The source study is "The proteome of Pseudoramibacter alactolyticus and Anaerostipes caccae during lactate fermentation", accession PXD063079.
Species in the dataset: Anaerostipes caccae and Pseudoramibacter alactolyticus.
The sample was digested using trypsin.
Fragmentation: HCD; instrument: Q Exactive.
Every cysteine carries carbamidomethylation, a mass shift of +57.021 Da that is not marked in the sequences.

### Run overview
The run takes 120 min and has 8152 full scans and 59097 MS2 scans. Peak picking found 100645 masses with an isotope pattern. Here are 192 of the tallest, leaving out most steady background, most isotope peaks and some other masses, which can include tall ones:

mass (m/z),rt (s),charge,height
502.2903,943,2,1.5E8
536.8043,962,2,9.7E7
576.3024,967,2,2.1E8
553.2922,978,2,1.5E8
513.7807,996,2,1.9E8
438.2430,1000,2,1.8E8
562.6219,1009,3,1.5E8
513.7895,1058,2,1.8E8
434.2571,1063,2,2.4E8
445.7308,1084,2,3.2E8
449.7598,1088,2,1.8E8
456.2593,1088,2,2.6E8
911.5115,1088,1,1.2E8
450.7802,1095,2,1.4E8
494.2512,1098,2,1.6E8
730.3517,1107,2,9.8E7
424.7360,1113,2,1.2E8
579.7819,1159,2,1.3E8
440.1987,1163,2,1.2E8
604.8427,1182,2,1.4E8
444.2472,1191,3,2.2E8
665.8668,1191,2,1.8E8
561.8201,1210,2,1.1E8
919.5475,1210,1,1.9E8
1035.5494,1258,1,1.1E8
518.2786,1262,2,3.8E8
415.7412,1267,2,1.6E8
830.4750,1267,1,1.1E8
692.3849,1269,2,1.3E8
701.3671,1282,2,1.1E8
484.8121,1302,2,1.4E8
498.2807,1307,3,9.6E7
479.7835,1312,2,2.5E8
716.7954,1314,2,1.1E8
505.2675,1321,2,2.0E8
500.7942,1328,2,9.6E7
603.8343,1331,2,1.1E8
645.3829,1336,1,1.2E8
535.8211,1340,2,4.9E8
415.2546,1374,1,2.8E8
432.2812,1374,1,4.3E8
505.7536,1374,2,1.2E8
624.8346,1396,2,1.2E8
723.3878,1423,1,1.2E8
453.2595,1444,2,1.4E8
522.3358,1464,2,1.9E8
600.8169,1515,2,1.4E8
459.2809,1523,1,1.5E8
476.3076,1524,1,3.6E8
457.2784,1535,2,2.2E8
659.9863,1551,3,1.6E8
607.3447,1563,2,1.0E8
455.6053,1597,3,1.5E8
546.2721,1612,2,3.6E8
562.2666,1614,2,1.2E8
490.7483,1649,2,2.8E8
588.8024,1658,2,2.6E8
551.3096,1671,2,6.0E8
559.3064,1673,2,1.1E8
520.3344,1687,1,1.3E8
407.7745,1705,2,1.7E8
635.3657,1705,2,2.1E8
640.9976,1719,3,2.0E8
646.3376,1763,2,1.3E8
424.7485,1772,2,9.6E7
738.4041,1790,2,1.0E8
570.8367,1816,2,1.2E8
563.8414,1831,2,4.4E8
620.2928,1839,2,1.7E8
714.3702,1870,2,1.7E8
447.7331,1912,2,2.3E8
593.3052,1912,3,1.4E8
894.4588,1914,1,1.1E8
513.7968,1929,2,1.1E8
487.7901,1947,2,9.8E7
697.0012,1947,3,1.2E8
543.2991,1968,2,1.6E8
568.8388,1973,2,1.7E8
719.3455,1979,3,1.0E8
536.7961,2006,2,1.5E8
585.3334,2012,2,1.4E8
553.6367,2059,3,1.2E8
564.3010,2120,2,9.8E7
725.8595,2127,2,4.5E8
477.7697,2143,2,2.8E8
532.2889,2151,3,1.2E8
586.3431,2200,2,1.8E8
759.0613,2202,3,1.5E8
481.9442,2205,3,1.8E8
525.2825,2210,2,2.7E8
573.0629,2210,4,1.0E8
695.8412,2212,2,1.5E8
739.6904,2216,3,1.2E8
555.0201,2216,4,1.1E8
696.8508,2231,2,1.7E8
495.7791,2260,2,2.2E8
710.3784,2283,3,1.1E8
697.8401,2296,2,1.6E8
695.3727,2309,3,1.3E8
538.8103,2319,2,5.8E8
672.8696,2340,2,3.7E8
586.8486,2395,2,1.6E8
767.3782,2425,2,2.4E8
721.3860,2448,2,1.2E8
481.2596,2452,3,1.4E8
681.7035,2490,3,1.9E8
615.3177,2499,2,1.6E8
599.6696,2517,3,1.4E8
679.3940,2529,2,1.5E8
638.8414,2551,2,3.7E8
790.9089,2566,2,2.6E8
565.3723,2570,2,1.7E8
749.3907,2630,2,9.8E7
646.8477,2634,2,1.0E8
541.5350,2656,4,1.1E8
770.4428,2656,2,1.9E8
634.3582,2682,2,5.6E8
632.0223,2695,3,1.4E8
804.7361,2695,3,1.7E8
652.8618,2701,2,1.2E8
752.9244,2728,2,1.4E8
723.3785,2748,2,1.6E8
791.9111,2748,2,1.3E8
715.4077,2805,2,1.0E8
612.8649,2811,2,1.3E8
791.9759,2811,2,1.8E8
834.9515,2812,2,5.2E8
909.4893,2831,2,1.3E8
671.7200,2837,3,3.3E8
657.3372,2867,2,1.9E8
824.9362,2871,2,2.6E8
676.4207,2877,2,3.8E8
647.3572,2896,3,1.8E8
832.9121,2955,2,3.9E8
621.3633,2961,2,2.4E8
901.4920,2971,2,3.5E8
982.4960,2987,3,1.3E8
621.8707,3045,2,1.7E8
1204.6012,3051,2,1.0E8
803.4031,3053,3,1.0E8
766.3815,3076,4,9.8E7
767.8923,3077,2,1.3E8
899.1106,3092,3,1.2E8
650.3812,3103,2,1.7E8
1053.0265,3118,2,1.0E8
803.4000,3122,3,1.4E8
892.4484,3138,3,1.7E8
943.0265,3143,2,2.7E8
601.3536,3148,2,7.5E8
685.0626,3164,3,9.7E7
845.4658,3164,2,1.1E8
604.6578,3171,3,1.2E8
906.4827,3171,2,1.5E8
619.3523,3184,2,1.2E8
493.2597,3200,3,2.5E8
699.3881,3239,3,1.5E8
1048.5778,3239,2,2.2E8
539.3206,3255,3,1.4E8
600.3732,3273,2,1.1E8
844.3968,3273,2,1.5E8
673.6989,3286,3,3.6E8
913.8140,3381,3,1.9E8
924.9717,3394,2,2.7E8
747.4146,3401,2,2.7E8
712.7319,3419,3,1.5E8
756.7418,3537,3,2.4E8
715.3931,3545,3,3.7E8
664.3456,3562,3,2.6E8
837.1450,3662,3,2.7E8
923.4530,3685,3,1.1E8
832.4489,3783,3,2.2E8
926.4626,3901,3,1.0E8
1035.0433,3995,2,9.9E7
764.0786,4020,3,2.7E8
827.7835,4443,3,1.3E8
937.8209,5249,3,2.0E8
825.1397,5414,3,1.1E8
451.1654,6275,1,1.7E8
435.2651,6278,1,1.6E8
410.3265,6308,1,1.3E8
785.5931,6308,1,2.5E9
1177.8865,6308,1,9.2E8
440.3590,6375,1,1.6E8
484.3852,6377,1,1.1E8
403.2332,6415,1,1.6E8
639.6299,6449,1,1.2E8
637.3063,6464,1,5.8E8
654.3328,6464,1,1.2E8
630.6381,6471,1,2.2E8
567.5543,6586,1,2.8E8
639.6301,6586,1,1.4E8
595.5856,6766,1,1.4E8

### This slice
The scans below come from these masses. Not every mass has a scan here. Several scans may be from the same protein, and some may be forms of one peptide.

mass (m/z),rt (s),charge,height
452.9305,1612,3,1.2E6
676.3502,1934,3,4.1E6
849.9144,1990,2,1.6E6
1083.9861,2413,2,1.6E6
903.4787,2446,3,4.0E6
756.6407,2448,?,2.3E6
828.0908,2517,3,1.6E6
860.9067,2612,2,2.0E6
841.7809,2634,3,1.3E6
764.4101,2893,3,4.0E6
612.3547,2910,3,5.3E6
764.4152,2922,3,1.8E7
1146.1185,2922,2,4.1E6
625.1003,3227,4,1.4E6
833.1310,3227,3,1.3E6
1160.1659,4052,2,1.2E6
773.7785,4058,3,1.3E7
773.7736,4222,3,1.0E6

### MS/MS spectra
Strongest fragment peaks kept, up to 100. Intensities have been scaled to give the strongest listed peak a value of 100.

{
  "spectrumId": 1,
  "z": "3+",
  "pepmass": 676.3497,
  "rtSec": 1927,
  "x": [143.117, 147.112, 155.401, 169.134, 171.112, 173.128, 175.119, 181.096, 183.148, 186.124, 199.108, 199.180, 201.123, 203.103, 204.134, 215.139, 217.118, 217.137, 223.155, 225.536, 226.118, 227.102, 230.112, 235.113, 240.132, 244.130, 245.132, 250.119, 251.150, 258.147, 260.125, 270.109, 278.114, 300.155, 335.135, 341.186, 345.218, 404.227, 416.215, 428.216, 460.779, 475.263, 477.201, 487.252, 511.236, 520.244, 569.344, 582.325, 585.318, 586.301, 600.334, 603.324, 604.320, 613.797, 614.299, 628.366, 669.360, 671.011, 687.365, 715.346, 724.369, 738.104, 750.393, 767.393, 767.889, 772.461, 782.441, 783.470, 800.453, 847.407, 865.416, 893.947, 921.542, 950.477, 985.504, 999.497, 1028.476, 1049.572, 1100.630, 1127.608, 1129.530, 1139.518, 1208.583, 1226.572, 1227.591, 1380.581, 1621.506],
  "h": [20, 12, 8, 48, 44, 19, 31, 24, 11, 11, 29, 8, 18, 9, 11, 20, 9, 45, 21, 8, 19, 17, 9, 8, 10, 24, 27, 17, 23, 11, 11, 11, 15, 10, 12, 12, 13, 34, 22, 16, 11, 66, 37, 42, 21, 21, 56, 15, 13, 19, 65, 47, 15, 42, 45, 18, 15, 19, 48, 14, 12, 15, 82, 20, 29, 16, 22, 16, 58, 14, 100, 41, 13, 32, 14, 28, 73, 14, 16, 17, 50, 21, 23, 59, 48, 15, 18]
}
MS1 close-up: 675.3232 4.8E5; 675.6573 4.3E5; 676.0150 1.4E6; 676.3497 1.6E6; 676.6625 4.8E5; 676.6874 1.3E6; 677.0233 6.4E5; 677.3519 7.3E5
Shortlist:
1. SIKETGAIPTYDFQASAAR via the M+1 peak: 0.99
Protein: DUF1833 domain-containing protein (ANACAC_00610, B0MAN5, Anaerostipes caccae)
Marked peaks:
- int(PT-CO), 171.112
- a_2, 173.128
- y_1, 175.119
- int(PT-H2O), 181.096
- int(PT), 199.108
- b_2, 201.123
- int(TGA), 230.112
- int(KE), 258.147
- b_6-NH3^2+, 300.155
- y_4, 404.227
- int(KETG), 416.215
- y_5, 475.263
- int(PTYD), 477.201
- y_6-H2O, 585.318
- y_6-NH3, 586.301
- y_6, 603.324
- y_11^2+, 613.797
- y_11^2+ 13C, 614.299
- b_7-H2O, 669.360
- b_7, 687.365
- y_7, 750.393
- b_14-H2O^2+, 767.393
- b_14-NH3^2+, 767.889
- a_8, 772.461
- b_8-H2O, 782.441
- b_8, 800.453
- y_8-H2O, 847.407
- y_8, 865.416
- y_9, 1028.476
- y_10, 1129.530
- y_11-H2O, 1208.583
- y_11, 1226.572

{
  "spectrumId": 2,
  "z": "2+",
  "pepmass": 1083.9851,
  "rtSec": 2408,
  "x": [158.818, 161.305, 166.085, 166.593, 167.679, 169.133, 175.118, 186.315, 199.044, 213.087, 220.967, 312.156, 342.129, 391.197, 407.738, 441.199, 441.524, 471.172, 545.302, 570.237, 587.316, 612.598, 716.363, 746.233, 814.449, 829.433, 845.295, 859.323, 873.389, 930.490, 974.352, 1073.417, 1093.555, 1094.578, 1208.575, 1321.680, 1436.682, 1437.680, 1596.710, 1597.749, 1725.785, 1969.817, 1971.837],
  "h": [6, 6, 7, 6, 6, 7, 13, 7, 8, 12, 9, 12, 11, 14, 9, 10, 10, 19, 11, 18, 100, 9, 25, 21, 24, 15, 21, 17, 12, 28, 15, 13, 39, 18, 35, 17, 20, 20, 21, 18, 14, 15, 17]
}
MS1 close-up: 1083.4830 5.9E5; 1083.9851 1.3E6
Shortlist:
1. VPDEECDLDYTLEPVTDR via the M+1 peak: 0.99
Protein: 3-oxoacyl-[acyl-carrier-protein] synthase 2 (fabF, B0MI42, Anaerostipes caccae)
Marked peaks:
- a_2, 169.133
- y_1, 175.118
- int(PD), 213.087
- b_3, 312.156
- int(PDE), 342.129
- y_3, 391.197
- b_4, 441.199
- int(PDEE), 471.172
- b_5, 570.237
- y_5, 587.316
- y_6, 716.363
- int(PDEECD), 746.233
- y_7, 829.433
- b_7, 845.295
- y_8, 930.490
- b_9, 1073.417
- y_9, 1093.555
- y_10, 1208.575
- y_11, 1321.680
- y_12, 1436.682
- y_12 13C, 1437.680
- y_13, 1596.710
- y_14, 1725.785
- y_16, 1969.817

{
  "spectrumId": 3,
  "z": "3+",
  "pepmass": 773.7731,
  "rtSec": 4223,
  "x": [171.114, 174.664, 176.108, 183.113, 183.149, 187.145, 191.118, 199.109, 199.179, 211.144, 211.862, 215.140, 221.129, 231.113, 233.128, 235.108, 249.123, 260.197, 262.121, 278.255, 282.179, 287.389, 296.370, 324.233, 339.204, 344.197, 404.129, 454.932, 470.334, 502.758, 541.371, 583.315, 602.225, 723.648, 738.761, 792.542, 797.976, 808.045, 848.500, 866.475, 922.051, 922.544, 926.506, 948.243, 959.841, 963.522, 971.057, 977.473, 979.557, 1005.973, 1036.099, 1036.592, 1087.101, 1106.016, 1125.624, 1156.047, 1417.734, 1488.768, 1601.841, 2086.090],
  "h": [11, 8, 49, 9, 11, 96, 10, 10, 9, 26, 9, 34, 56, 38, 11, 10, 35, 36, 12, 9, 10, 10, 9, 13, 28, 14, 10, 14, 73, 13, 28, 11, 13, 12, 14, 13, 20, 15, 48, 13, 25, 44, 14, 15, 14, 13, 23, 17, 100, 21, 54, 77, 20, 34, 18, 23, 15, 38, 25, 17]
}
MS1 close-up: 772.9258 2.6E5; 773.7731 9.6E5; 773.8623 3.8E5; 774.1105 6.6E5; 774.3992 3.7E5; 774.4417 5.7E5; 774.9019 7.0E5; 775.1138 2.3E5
Shortlist:
1. FTLN[+0.9840]FTGAVIRDDLTIAPLLK: 0.95
Protein: DUF1833 domain-containing protein (ANACAC_00610, B0MAN5, Anaerostipes caccae)
Marked peaks:
- int(AV), 171.114
- int(PL-CO), 183.149
- y_3^2+, 187.145
- int(PL), 211.144
- int(TL), 215.140
- a_2, 221.129
- b_2-H2O, 231.113
- b_2, 249.123
- y_2, 260.197
- int(IAP), 282.179
- b_3-H2O, 344.197
- y_4, 470.334
- y_5, 541.371
- y_15^2+, 797.976
- y_16^2+, 848.500
- y_17^2+, 922.051
- y_18^2+, 979.557
- y_19^2+, 1036.099
- y_19^2+ 13C, 1036.592
- b_20^2+, 1087.101

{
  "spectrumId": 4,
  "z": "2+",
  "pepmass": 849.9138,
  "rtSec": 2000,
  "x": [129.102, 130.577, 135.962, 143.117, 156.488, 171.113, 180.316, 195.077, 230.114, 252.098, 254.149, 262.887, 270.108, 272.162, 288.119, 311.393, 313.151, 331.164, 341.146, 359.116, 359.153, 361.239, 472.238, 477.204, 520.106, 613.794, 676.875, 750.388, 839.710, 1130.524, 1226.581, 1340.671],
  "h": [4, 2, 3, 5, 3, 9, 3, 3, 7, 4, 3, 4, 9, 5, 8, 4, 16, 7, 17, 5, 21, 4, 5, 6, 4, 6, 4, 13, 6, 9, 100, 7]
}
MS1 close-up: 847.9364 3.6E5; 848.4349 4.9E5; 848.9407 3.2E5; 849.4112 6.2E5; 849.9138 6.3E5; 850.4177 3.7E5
Shortlist:
1. ETGAIPTYDFQASAAR via the M+1 peak: 0.90
Protein: DUF1833 domain-containing protein (ANACAC_00610, B0MAN5, Anaerostipes caccae)
Marked peaks:
- int(TGA), 230.114
- b_3-H2O, 270.108
- b_3, 288.119
- a_4, 331.164
- b_4-H2O, 341.146
- b_4, 359.153
- b_5, 472.238
- y_11^2+, 613.794
- y_7, 750.388
- y_11, 1226.581

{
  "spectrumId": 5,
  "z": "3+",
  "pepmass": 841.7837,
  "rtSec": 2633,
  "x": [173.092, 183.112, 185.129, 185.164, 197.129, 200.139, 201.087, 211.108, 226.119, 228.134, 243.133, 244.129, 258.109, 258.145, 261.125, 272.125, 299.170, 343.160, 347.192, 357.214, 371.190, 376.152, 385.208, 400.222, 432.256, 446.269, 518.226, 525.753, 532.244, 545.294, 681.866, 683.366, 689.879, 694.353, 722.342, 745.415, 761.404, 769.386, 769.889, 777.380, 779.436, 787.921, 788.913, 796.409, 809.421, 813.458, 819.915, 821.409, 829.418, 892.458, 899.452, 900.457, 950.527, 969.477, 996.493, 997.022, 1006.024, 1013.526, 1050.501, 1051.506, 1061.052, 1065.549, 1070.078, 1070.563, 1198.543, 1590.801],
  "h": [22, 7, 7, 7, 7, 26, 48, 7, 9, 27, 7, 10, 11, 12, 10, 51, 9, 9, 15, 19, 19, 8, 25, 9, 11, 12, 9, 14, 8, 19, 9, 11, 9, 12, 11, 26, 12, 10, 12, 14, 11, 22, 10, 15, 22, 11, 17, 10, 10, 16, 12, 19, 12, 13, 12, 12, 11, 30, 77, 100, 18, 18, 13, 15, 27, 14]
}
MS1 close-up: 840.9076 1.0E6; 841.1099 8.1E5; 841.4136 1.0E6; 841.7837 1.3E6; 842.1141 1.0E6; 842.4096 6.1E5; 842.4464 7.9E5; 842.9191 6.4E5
Shortlist: not identified

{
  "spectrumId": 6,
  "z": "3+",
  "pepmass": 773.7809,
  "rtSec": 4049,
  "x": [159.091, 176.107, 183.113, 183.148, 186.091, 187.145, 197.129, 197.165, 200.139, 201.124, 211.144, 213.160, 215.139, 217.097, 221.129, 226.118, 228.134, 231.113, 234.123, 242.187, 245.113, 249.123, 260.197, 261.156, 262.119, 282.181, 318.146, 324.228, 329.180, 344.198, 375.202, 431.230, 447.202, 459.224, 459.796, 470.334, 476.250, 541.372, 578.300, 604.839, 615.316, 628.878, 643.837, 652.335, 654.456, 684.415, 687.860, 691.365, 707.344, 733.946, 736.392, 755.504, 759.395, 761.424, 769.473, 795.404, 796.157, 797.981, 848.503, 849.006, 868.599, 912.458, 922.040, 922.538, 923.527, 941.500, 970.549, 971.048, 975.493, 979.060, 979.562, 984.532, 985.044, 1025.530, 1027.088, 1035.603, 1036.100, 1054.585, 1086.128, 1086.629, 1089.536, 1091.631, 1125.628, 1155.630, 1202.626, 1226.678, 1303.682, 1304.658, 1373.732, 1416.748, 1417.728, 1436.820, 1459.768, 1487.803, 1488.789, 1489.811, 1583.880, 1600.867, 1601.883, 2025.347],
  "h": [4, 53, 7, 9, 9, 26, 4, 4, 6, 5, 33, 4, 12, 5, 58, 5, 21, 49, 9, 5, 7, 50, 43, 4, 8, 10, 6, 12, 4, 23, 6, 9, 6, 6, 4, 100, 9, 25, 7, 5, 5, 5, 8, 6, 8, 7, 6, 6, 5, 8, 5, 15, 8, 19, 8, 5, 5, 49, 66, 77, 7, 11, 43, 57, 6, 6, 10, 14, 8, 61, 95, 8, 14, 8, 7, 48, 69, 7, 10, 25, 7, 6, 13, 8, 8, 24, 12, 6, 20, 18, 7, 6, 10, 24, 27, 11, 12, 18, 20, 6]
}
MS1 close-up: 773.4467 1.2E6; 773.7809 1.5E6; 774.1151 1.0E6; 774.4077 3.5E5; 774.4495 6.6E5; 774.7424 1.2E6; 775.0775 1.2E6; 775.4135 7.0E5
Shortlist:
1. FTLNFTGAVIRDDLTIAPLLK via the M+1 peak: 0.99
Protein: DUF1833 domain-containing protein (ANACAC_00610, B0MAN5, Anaerostipes caccae)
Marked peaks:
- int(PL-CO), 183.148
- y_3^2+, 187.145
- int(TL-H2O), 197.129
- int(LN-CO), 200.139
- int(PL), 211.144
- int(VI), 213.160
- int(TL), 215.139
- a_2, 221.129
- int(LN), 228.134
- b_2-H2O, 231.113
- int(NF-CO), 234.123
- y_2-H2O, 242.187
- b_2, 249.123
- y_2, 260.197
- int(NF), 262.119
- int(IAP), 282.181
- int(PLL), 324.228
- int(TLN), 329.180
- b_3-H2O, 344.198
- int(LNF), 375.202
- b_4-NH3, 459.224
- y_4, 470.334
- b_4, 476.250
- y_5, 541.372
- y_6, 654.456
- y_12^2+, 684.415
- b_6-NH3, 707.344
- y_13^2+, 733.946
- y_7, 755.504
- y_14^2+, 769.473
- y_15^2+, 797.981
- y_16^2+, 848.503
- y_16^2+ 13C, 849.006
- y_17^2+, 922.040
- y_17^2+ 13C, 922.538
- y_18-NH3^2+, 970.549
- y_18-NH3^2+ 13C, 971.048
- y_18^2+, 979.060
- y_18^2+ 13C, 979.562
- y_19-NH3^2+, 1027.088
- y_19^2+, 1035.603
- y_19^2+ 13C, 1036.100
- y_20^2+, 1086.128
- y_20^2+ 13C, 1086.629

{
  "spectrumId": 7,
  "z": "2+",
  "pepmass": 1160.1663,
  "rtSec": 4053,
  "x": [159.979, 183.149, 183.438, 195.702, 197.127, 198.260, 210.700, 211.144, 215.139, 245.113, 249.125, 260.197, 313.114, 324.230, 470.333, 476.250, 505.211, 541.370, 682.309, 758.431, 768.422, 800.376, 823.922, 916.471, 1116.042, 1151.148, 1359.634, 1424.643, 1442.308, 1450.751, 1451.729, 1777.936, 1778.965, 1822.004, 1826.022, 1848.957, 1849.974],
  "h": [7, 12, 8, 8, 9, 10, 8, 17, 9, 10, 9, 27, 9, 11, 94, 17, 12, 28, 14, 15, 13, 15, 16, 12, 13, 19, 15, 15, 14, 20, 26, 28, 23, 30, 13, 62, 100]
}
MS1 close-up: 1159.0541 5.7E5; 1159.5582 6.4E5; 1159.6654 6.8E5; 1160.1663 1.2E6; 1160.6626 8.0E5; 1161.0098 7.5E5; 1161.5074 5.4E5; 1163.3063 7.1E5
Shortlist:
1. FTLNFTGAVIRDDLTIAPLLK via the M+1 peak: 0.90
Protein: DUF1833 domain-containing protein (ANACAC_00610, B0MAN5, Anaerostipes caccae)
Marked peaks:
- int(PL-CO), 183.149
- int(TL-H2O), 197.127
- int(PL), 211.144
- int(TL), 215.139
- b_2, 249.125
- y_2, 260.197
- int(PLL), 324.230
- y_4, 470.333
- b_4, 476.250
- y_5, 541.370
- b_15-H2O^2+, 823.922
- b_17-NH3^2+, 916.471
- precursor-NH3^2+, 1151.148
- b_13, 1450.751
- b_16, 1777.936
- y_17-NH3, 1826.022
- b_17, 1848.957
- b_17 13C, 1849.974

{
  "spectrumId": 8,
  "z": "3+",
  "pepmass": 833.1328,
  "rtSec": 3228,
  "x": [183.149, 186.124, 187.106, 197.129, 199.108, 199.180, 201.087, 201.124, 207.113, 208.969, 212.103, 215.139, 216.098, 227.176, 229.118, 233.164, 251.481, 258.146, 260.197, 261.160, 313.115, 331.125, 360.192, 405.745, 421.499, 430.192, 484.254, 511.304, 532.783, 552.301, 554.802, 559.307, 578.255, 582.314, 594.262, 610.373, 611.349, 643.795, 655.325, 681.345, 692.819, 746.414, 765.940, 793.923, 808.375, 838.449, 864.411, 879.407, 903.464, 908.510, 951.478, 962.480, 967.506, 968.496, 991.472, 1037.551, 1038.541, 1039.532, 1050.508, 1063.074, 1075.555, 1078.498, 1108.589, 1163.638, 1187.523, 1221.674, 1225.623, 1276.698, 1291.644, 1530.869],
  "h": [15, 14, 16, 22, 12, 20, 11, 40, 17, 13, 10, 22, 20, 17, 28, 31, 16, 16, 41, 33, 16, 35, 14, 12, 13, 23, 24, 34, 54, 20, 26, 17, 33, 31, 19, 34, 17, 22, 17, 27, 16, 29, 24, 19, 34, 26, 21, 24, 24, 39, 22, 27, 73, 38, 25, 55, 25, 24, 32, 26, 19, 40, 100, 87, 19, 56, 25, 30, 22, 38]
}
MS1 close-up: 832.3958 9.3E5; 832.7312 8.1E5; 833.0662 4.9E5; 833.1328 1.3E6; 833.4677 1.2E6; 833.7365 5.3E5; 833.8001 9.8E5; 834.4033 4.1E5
Shortlist:
1. LFLHVNNEPVLLAEVKEYEIK: 0.99
Protein: DUF1833 domain-containing protein (ANACAC_00610, B0MAN5, Anaerostipes caccae)
Marked peaks:
- int(PV), 197.129
- int(LL-CO), 199.180
- int(AE), 201.087
- int(EV-CO), 201.124
- int(LL), 227.176
- int(EV), 229.118
- a_2, 233.164
- int(KE), 258.146
- y_2, 260.197
- b_2, 261.160
- b_8^2+, 484.254
- b_4, 511.304
- b_9^2+, 532.783
- y_4, 552.301
- y_9^2+, 554.802
- b_10^2+, 582.314
- b_5, 610.373
- y_10^2+, 611.349
- y_5, 681.345
- y_19^3+, 746.414
- y_13^2+, 765.940
- b_7, 838.449
- y_7, 908.510
- b_8, 967.506
- y_8, 1037.551
- y_9, 1108.589
- b_10, 1163.638
- y_10, 1221.674
- b_11, 1276.698
- y_13, 1530.869

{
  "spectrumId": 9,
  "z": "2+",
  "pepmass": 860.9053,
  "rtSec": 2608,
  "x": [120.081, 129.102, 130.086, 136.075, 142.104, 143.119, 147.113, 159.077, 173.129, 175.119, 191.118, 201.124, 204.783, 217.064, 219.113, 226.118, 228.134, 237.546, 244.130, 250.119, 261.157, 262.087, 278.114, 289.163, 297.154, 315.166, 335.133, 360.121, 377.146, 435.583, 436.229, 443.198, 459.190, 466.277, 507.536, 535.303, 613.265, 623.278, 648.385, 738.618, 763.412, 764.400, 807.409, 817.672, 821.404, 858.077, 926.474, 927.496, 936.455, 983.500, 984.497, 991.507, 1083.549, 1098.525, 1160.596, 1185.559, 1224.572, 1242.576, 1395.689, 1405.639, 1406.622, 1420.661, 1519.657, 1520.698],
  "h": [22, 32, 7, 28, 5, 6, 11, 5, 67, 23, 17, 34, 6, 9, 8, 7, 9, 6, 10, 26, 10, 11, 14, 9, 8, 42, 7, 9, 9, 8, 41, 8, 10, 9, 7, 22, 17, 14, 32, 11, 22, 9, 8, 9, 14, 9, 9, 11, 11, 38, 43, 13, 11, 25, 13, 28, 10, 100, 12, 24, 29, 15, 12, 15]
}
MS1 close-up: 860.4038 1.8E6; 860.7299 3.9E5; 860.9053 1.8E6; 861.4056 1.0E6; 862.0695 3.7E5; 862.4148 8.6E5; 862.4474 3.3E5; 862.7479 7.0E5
Shortlist:
1. SLNYGSDGYDLVFNR via the M+1 peak: 0.99
Protein: TrpR family protein YerC/YecD (ANACAC_03700, B0MJ88, Anaerostipes caccae)
Marked peaks:
- immonium F, 120.081
- immonium Y, 136.075
- a_2, 173.129
- y_1, 175.119
- b_2, 201.124
- int(LN), 228.134
- int(NY-CO), 250.119
- int(NY), 278.114
- y_2, 289.163
- b_3-H2O, 297.154
- b_3, 315.166
- int(NYG), 335.133
- y_3, 436.229
- y_4, 535.303
- y_5, 648.385
- y_6, 763.412
- y_7, 926.474
- y_8, 983.500
- y_8 13C, 984.497
- y_9, 1098.525
- y_10, 1185.559
- y_11-H2O, 1224.572
- y_11, 1242.576
- y_12, 1405.639

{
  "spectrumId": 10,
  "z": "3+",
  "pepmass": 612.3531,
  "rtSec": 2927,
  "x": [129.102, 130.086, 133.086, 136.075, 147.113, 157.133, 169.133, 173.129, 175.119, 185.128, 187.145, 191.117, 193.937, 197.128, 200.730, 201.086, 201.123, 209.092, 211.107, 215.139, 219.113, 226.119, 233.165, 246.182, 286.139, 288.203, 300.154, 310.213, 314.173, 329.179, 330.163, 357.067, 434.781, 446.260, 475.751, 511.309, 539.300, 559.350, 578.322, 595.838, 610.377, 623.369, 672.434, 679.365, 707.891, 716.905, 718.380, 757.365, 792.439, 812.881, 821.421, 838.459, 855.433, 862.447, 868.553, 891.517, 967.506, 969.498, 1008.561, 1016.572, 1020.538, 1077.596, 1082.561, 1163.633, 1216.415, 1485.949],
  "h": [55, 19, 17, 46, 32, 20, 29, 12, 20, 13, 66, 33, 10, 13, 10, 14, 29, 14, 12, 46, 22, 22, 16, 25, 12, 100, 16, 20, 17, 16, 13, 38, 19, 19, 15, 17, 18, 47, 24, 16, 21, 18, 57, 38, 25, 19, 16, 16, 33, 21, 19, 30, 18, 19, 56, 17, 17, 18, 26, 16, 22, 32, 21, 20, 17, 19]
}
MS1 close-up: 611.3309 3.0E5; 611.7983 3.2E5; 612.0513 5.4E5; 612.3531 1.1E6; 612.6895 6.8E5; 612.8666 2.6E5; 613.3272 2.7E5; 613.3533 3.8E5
Compared with scan 8, the neutral mass is about 662.34 Da lighter. Recurring here: that scan's b_4, b_5, b_7, b_8 and b_10. Shifted by that mass, divided by the ion's charge: that scan's y_9 to 446.260 (y_4 here), y_13^2+ to 434.781 (y_8^2+ here).
Shortlist:
1. LFLHVNNEPVLLAEVK: 0.99
Protein: DUF1833 domain-containing protein (ANACAC_00610, B0MAN5, Anaerostipes caccae)
Marked peaks:
- y_1-H2O, 129.102
- y_1-NH3, 130.086
- y_1, 147.113
- a_2, 233.165
- y_2, 246.182
- int(PVL), 310.213
- int(LAE), 314.173
- y_8^2+, 434.781
- y_4, 446.260
- b_8-NH3^2+, 475.751
- b_4, 511.309
- y_5, 559.350
- b_5, 610.377
- y_6, 672.434
- b_7-NH3, 821.421
- b_7, 838.459
- y_8, 868.553
- b_8, 967.506
- b_10, 1163.633

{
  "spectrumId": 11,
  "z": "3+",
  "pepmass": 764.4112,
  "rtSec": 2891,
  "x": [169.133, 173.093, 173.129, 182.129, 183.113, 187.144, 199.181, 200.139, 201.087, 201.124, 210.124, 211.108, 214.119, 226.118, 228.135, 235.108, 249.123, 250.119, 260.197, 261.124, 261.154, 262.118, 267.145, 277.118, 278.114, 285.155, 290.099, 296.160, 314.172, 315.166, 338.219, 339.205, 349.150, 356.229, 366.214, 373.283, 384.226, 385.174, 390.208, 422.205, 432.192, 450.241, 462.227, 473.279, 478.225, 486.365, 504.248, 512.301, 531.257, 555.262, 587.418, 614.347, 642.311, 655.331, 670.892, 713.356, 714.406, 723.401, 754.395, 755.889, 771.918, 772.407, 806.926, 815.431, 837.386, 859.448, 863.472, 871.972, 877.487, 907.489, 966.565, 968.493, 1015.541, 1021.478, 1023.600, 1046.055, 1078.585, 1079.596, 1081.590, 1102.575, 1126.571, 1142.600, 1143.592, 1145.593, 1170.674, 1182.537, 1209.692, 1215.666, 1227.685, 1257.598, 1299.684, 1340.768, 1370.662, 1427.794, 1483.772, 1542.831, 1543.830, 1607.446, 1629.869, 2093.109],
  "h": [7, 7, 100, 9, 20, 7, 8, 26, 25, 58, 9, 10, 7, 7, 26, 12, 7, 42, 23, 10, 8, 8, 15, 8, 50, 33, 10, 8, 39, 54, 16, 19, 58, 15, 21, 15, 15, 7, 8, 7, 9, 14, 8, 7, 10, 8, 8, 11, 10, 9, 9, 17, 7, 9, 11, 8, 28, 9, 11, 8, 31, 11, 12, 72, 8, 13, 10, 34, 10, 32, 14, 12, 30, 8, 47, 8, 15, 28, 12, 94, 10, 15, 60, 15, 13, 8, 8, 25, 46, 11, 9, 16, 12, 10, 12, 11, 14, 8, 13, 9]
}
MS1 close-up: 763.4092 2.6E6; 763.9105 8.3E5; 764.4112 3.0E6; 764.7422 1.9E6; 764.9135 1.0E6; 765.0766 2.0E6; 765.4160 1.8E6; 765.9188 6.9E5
Shortlist:
1. TVNYALSN[+0.9840]SLGFGGHNATLLIK: 0.99
Protein: 3-oxoacyl-[acyl-carrier-protein] synthase 2 (fabF, B0MI42, Anaerostipes caccae)
Marked peaks:
- int(AT), 173.093
- a_2, 173.129
- b_2-H2O, 183.113
- y_3^2+, 187.144
- b_2, 201.124
- int(VN), 214.119
- int(YA), 235.108
- int(NY-CO), 250.119
- y_2, 260.197
- int(GFG), 262.118
- int(NY), 278.114
- int(SN[+0.9840]S), 290.099
- b_3, 315.166
- int(NYA), 349.150
- y_3, 373.283
- b_4, 478.225
- y_4, 486.365
- y_10^2+, 512.301
- b_5-H2O, 531.257
- y_5, 587.418
- y_12^2+, 614.347
- y_13^2+, 670.892
- y_14^2+, 714.406
- y_15^2+, 771.918
- y_16-NH3^2+, 806.926
- y_16^2+, 815.431
- y_17-NH3^2+, 863.472
- y_17^2+, 871.972
- y_18^2+, 907.489
- y_9, 966.565
- y_10, 1023.600
- y_20^2+, 1046.055
- y_11, 1170.674
- y_12-H2O, 1209.692
- y_12, 1227.685
- y_13, 1340.768
- y_14, 1427.794
- y_15, 1542.831
- y_15 13C, 1543.830
- y_16, 1629.869

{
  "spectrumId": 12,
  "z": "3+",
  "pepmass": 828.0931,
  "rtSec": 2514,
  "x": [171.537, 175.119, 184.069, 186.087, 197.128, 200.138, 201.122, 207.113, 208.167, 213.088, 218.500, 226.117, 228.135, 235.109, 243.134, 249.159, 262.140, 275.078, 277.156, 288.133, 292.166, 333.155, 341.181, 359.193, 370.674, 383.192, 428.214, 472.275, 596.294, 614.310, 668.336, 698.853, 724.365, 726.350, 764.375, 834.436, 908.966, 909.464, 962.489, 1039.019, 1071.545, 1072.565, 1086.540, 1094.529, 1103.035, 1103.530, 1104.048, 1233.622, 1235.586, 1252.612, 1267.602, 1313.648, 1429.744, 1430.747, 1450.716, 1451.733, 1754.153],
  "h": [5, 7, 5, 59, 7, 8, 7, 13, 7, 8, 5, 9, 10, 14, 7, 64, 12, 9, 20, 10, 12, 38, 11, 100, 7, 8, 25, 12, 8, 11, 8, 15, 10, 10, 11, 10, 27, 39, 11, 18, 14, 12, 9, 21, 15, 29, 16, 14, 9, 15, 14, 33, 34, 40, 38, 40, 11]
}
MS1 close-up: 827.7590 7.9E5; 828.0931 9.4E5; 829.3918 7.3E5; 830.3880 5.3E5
Shortlist:
1. ANFANIEYKPVGDVQQYAIPDK via the M+2 peak: 0.90
Protein: DUF1833 domain-containing protein (ANACAC_00610, B0MAN5, Anaerostipes caccae)
Marked peaks:
- b_2, 186.087
- y_2, 262.140
- b_3, 333.155
- y_3-H2O, 341.181
- y_3, 359.193
- int(ANIE), 428.214
- y_4, 472.275
- y_7, 834.436
- y_8, 962.489
- y_18^2+, 1039.019
- y_11, 1233.622
- y_13, 1429.744
- y_13 13C, 1430.747

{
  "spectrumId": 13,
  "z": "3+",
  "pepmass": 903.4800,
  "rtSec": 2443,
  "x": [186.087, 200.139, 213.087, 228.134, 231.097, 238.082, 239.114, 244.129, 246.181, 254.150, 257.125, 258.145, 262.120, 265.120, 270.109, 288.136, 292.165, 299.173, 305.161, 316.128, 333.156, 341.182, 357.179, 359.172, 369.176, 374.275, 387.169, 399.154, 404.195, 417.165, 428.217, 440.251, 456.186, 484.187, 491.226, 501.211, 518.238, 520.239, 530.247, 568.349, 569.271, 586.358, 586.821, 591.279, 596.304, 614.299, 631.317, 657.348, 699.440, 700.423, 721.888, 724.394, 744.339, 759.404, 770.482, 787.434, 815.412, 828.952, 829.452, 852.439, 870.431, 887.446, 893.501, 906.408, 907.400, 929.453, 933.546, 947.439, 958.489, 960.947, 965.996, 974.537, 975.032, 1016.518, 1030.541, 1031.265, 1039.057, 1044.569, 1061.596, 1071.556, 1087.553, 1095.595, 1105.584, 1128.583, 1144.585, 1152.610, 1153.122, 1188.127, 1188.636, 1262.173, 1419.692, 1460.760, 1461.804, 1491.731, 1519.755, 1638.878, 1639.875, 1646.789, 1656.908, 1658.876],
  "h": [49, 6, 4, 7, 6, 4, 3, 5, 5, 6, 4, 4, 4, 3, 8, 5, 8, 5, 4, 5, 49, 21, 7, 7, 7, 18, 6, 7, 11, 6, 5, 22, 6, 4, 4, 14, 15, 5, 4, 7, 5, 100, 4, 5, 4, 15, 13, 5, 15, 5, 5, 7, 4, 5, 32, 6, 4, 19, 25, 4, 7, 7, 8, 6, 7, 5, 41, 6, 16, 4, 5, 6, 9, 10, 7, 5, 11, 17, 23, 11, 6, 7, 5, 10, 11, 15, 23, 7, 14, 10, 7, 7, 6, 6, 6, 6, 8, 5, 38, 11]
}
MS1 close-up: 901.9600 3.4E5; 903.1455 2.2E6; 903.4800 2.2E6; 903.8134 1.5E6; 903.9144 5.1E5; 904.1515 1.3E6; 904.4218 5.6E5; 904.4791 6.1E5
Shortlist:
1. ANFANIEYKPVGDVQQYAIPDKVK via the M+1 peak: 0.99
Protein: DUF1833 domain-containing protein (ANACAC_00610, B0MAN5, Anaerostipes caccae)
Marked peaks:
- b_2, 186.087
- int(NI-CO), 200.139
- int(PD), 213.087
- int(NI), 228.134
- int(DK), 244.129
- y_2, 246.181
- int(PVG), 254.150
- int(QQ), 257.125
- int(NF), 262.120
- int(YK), 292.165
- int(ANI), 299.173
- a_3, 305.161
- b_3-NH3, 316.128
- b_3, 333.156
- int(PDK), 341.182
- int(NIE), 357.179
- int(PVGD), 369.176
- y_3, 374.275
- b_4-NH3, 387.169
- b_4, 404.195
- int(ANIE), 428.217
- int(PDKV), 440.251
- int(QQYA), 491.226
- b_5-NH3, 501.211
- b_5, 518.238
- int(NIEY), 520.239
- y_5-H2O, 568.349
- y_5, 586.358
- y_10-NH3^2+, 586.821
- int(PVGDVQ), 596.304
- b_6-NH3, 614.299
- b_6, 631.317
- y_6, 699.440
- y_13-H2O^2+, 721.888
- y_7, 770.482
- b_15-NH3^2+, 815.412
- y_15^2+, 828.952
- y_15^2+ 13C, 829.452
- b_8-NH3, 906.408
- y_8, 933.546
- b_17-NH3^2+, 960.947
- y_17^2+, 974.537
- y_17^2+ 13C, 975.032
- y_18-NH3^2+, 1030.541
- y_18^2+, 1039.057
- y_9-NH3, 1044.569
- y_9, 1061.596
- y_19^2+, 1095.595
- y_20^2+, 1152.610
- y_20^2+ 13C, 1153.122
- y_21^2+, 1188.127
- y_21^2+ 13C, 1188.636
- b_13, 1419.692
- y_13, 1460.760
- y_15-H2O, 1638.878
- y_15-NH3, 1639.875
- b_15, 1646.789
- y_15, 1656.908

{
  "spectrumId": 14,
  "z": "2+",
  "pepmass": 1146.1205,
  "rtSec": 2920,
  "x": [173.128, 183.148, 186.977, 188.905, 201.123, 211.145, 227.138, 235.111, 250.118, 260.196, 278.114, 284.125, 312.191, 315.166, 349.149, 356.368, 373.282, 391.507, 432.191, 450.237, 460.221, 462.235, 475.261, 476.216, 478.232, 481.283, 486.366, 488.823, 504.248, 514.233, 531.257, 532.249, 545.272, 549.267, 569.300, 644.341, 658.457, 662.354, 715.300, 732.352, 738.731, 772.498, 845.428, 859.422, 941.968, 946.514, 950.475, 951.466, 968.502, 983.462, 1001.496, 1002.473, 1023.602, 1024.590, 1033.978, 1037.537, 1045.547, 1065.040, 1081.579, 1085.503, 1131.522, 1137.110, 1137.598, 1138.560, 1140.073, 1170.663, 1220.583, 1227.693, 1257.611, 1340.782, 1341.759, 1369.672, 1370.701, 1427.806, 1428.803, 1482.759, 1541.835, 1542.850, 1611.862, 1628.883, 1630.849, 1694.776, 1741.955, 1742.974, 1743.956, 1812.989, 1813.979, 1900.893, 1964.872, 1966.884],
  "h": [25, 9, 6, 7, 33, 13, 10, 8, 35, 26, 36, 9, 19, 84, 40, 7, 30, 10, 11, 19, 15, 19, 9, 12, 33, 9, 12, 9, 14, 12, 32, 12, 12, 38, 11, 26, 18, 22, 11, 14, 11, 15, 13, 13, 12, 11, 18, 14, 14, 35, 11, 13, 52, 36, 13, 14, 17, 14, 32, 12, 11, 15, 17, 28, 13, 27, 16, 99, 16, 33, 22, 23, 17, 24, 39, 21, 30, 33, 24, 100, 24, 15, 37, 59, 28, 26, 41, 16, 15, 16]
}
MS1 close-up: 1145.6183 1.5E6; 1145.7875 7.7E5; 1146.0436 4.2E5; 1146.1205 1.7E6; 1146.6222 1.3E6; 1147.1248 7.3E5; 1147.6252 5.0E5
Shortlist:
1. TVNYALSNSLGFGGHNATLLIK via the M+1 peak: 0.99
Protein: 3-oxoacyl-[acyl-carrier-protein] synthase 2 (fabF, B0MI42, Anaerostipes caccae)
Marked peaks:
- a_2, 173.128
- b_2, 201.123
- int(YA), 235.111
- int(NY-CO), 250.118
- y_2, 260.196
- int(NY), 278.114
- b_3, 315.166
- int(NYA), 349.149
- y_3, 373.282
- a_4, 450.237
- b_4-H2O, 460.221
- int(NYAL), 462.235
- b_4, 478.232
- y_4, 486.366
- b_5-H2O, 531.257
- b_5-NH3, 532.249
- b_5, 549.267
- b_6-H2O, 644.341
- y_6, 658.457
- b_6, 662.354
- b_7-NH3, 732.352
- y_7, 772.498
- b_8-H2O, 845.428
- b_9, 950.475
- y_10, 1023.602
- y_20^2+, 1045.547
- precursor-NH3^2+, 1137.110
- y_11, 1170.663
- y_12, 1227.693
- y_13, 1340.782
- y_14, 1427.806
- y_14 13C, 1428.803
- y_15, 1541.835
- y_15 13C, 1542.850
- y_16-NH3, 1611.862
- y_16, 1628.883
- y_17, 1741.955
- y_18, 1812.989
- y_18 13C, 1813.979
- b_19-NH3, 1900.893

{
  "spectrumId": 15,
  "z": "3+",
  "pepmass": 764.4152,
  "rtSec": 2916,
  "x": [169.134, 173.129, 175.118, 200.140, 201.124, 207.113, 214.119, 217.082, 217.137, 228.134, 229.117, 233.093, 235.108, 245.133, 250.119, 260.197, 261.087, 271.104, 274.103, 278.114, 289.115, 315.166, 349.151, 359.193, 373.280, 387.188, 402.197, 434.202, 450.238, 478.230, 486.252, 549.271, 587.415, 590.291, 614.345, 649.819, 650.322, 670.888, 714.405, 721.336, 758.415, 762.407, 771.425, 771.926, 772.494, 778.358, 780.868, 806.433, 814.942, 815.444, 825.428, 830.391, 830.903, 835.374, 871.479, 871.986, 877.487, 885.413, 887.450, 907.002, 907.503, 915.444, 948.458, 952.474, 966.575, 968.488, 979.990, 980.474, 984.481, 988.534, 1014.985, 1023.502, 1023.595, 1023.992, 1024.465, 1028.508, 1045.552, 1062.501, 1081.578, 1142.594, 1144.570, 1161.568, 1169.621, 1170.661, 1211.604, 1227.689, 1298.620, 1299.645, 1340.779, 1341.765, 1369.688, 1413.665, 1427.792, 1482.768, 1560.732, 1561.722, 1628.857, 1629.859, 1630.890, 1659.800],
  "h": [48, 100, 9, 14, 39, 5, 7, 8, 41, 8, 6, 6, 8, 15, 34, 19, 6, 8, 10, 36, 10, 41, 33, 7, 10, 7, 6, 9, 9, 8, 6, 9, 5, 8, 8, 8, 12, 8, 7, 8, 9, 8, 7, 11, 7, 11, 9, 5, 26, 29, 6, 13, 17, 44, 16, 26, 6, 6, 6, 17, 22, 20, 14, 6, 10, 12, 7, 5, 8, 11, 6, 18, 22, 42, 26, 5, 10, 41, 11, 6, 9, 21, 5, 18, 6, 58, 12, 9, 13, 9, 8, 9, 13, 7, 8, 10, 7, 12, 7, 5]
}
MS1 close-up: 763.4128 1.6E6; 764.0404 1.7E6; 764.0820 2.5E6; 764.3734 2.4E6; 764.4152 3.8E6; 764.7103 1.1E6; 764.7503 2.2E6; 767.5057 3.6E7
Shortlist:
1. TVNYALSNSLGFGGHNATLLIK via the M+1 peak: 0.99
Protein: 3-oxoacyl-[acyl-carrier-protein] synthase 2 (fabF, B0MI42, Anaerostipes caccae)
Marked peaks:
- a_2, 173.129
- b_2, 201.124
- y_2, 260.197
- int(SNS-H2O), 271.104
- int(SNS), 289.115
- b_3, 315.166
- int(NYA), 349.151
- y_3, 373.280
- int(LSNS), 402.197
- a_4, 450.238
- b_4, 478.230
- b_5, 549.271
- y_5, 587.415
- y_12^2+, 614.345
- y_13^2+, 670.888
- y_14^2+, 714.405
- y_15^2+, 771.425
- y_15^2+ 13C, 771.926
- y_7, 772.494
- y_16-NH3^2+, 806.433
- y_16^2+, 814.942
- y_16^2+ 13C, 815.444
- y_17^2+, 871.479
- y_17^2+ 13C, 871.986
- y_18^2+, 907.002
- y_18^2+ 13C, 907.503
- y_9, 966.575
- y_19^2+, 988.534
- y_10, 1023.595
- y_20^2+, 1045.552
- y_11, 1170.661
- y_12, 1227.689
- y_13, 1340.779
- y_14, 1427.792

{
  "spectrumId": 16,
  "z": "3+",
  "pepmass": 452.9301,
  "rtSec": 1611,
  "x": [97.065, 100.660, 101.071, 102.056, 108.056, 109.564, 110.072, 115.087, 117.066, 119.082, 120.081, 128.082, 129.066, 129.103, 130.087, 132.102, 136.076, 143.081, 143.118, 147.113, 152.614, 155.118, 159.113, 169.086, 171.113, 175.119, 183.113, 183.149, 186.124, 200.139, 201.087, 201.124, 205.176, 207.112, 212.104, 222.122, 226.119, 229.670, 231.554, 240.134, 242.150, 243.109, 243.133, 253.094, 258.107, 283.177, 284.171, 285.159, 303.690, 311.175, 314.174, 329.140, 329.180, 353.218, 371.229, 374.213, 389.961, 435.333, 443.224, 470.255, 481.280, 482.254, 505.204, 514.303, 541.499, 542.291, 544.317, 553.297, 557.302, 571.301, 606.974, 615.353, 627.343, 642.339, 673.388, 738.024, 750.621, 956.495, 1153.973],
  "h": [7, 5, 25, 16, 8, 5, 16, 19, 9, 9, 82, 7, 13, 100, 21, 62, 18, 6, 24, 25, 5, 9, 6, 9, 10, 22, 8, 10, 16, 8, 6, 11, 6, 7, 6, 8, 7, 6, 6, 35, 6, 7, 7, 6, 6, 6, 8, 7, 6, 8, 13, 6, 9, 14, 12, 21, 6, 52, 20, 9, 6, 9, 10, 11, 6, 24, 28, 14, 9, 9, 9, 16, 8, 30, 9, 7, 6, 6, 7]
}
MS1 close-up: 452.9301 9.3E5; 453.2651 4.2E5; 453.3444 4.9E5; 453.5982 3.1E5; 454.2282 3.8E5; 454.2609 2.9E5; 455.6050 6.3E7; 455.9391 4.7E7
Shortlist: unassigned

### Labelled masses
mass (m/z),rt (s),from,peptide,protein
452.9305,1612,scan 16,no label,-
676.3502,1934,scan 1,SIKETGAIPTYDFQASAAR via the M+1 peak,DUF1833 domain-containing protein (B0MAN5)
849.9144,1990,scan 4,ETGAIPTYDFQASAAR via the M+1 peak,DUF1833 domain-containing protein (B0MAN5)
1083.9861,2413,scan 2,VPDEECDLDYTLEPVTDR via the M+1 peak,fabF
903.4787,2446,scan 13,ANFANIEYKPVGDVQQYAIPDKVK via the M+1 peak,DUF1833 domain-containing protein (B0MAN5)
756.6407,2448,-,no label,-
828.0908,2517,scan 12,ANFANIEYKPVGDVQQYAIPDK via the M+2 peak,DUF1833 domain-containing protein (B0MAN5)
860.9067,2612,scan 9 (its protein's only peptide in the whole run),SLNYGSDGYDLVFNR via the M+1 peak,TrpR family protein YerC/YecD (B0MJ88) (rests on one peptide)
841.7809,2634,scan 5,no label,-
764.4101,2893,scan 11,TVNYALSN[+0.9840]SLGFGGHNATLLIK,fabF
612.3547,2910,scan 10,LFLHVNNEPVLLAEVK,DUF1833 domain-containing protein (B0MAN5)
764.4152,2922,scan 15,TVNYALSNSLGFGGHNATLLIK via the M+1 peak,fabF
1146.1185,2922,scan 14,TVNYALSNSLGFGGHNATLLIK via the M+1 peak,fabF
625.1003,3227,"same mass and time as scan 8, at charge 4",LFLHVNNEPVLLAEVKEYEIK,DUF1833 domain-containing protein (B0MAN5)
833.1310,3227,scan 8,LFLHVNNEPVLLAEVKEYEIK,DUF1833 domain-containing protein (B0MAN5)
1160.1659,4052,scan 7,FTLNFTGAVIRDDLTIAPLLK via the M+1 peak,DUF1833 domain-containing protein (B0MAN5)
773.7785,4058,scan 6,FTLNFTGAVIRDDLTIAPLLK via the M+1 peak,DUF1833 domain-containing protein (B0MAN5)
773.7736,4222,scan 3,FTLN[+0.9840]FTGAVIRDDLTIAPLLK,DUF1833 domain-containing protein (B0MAN5)

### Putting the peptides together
- Scans 1, 3, 4, 6, 7, 8, 10, 12 and 13: 7 peptides of DUF1833 domain-containing protein (ANACAC_00610, B0MAN5, Anaerostipes caccae). These scans cover residues 18-102 of its 155 residues.
- Scans 2, 11, 14 and 15: 2 peptides of 3-oxoacyl-[acyl-carrier-protein] synthase 2 (fabF, B0MI42, Anaerostipes caccae). These scans cover residues 371-410 of its 414 residues.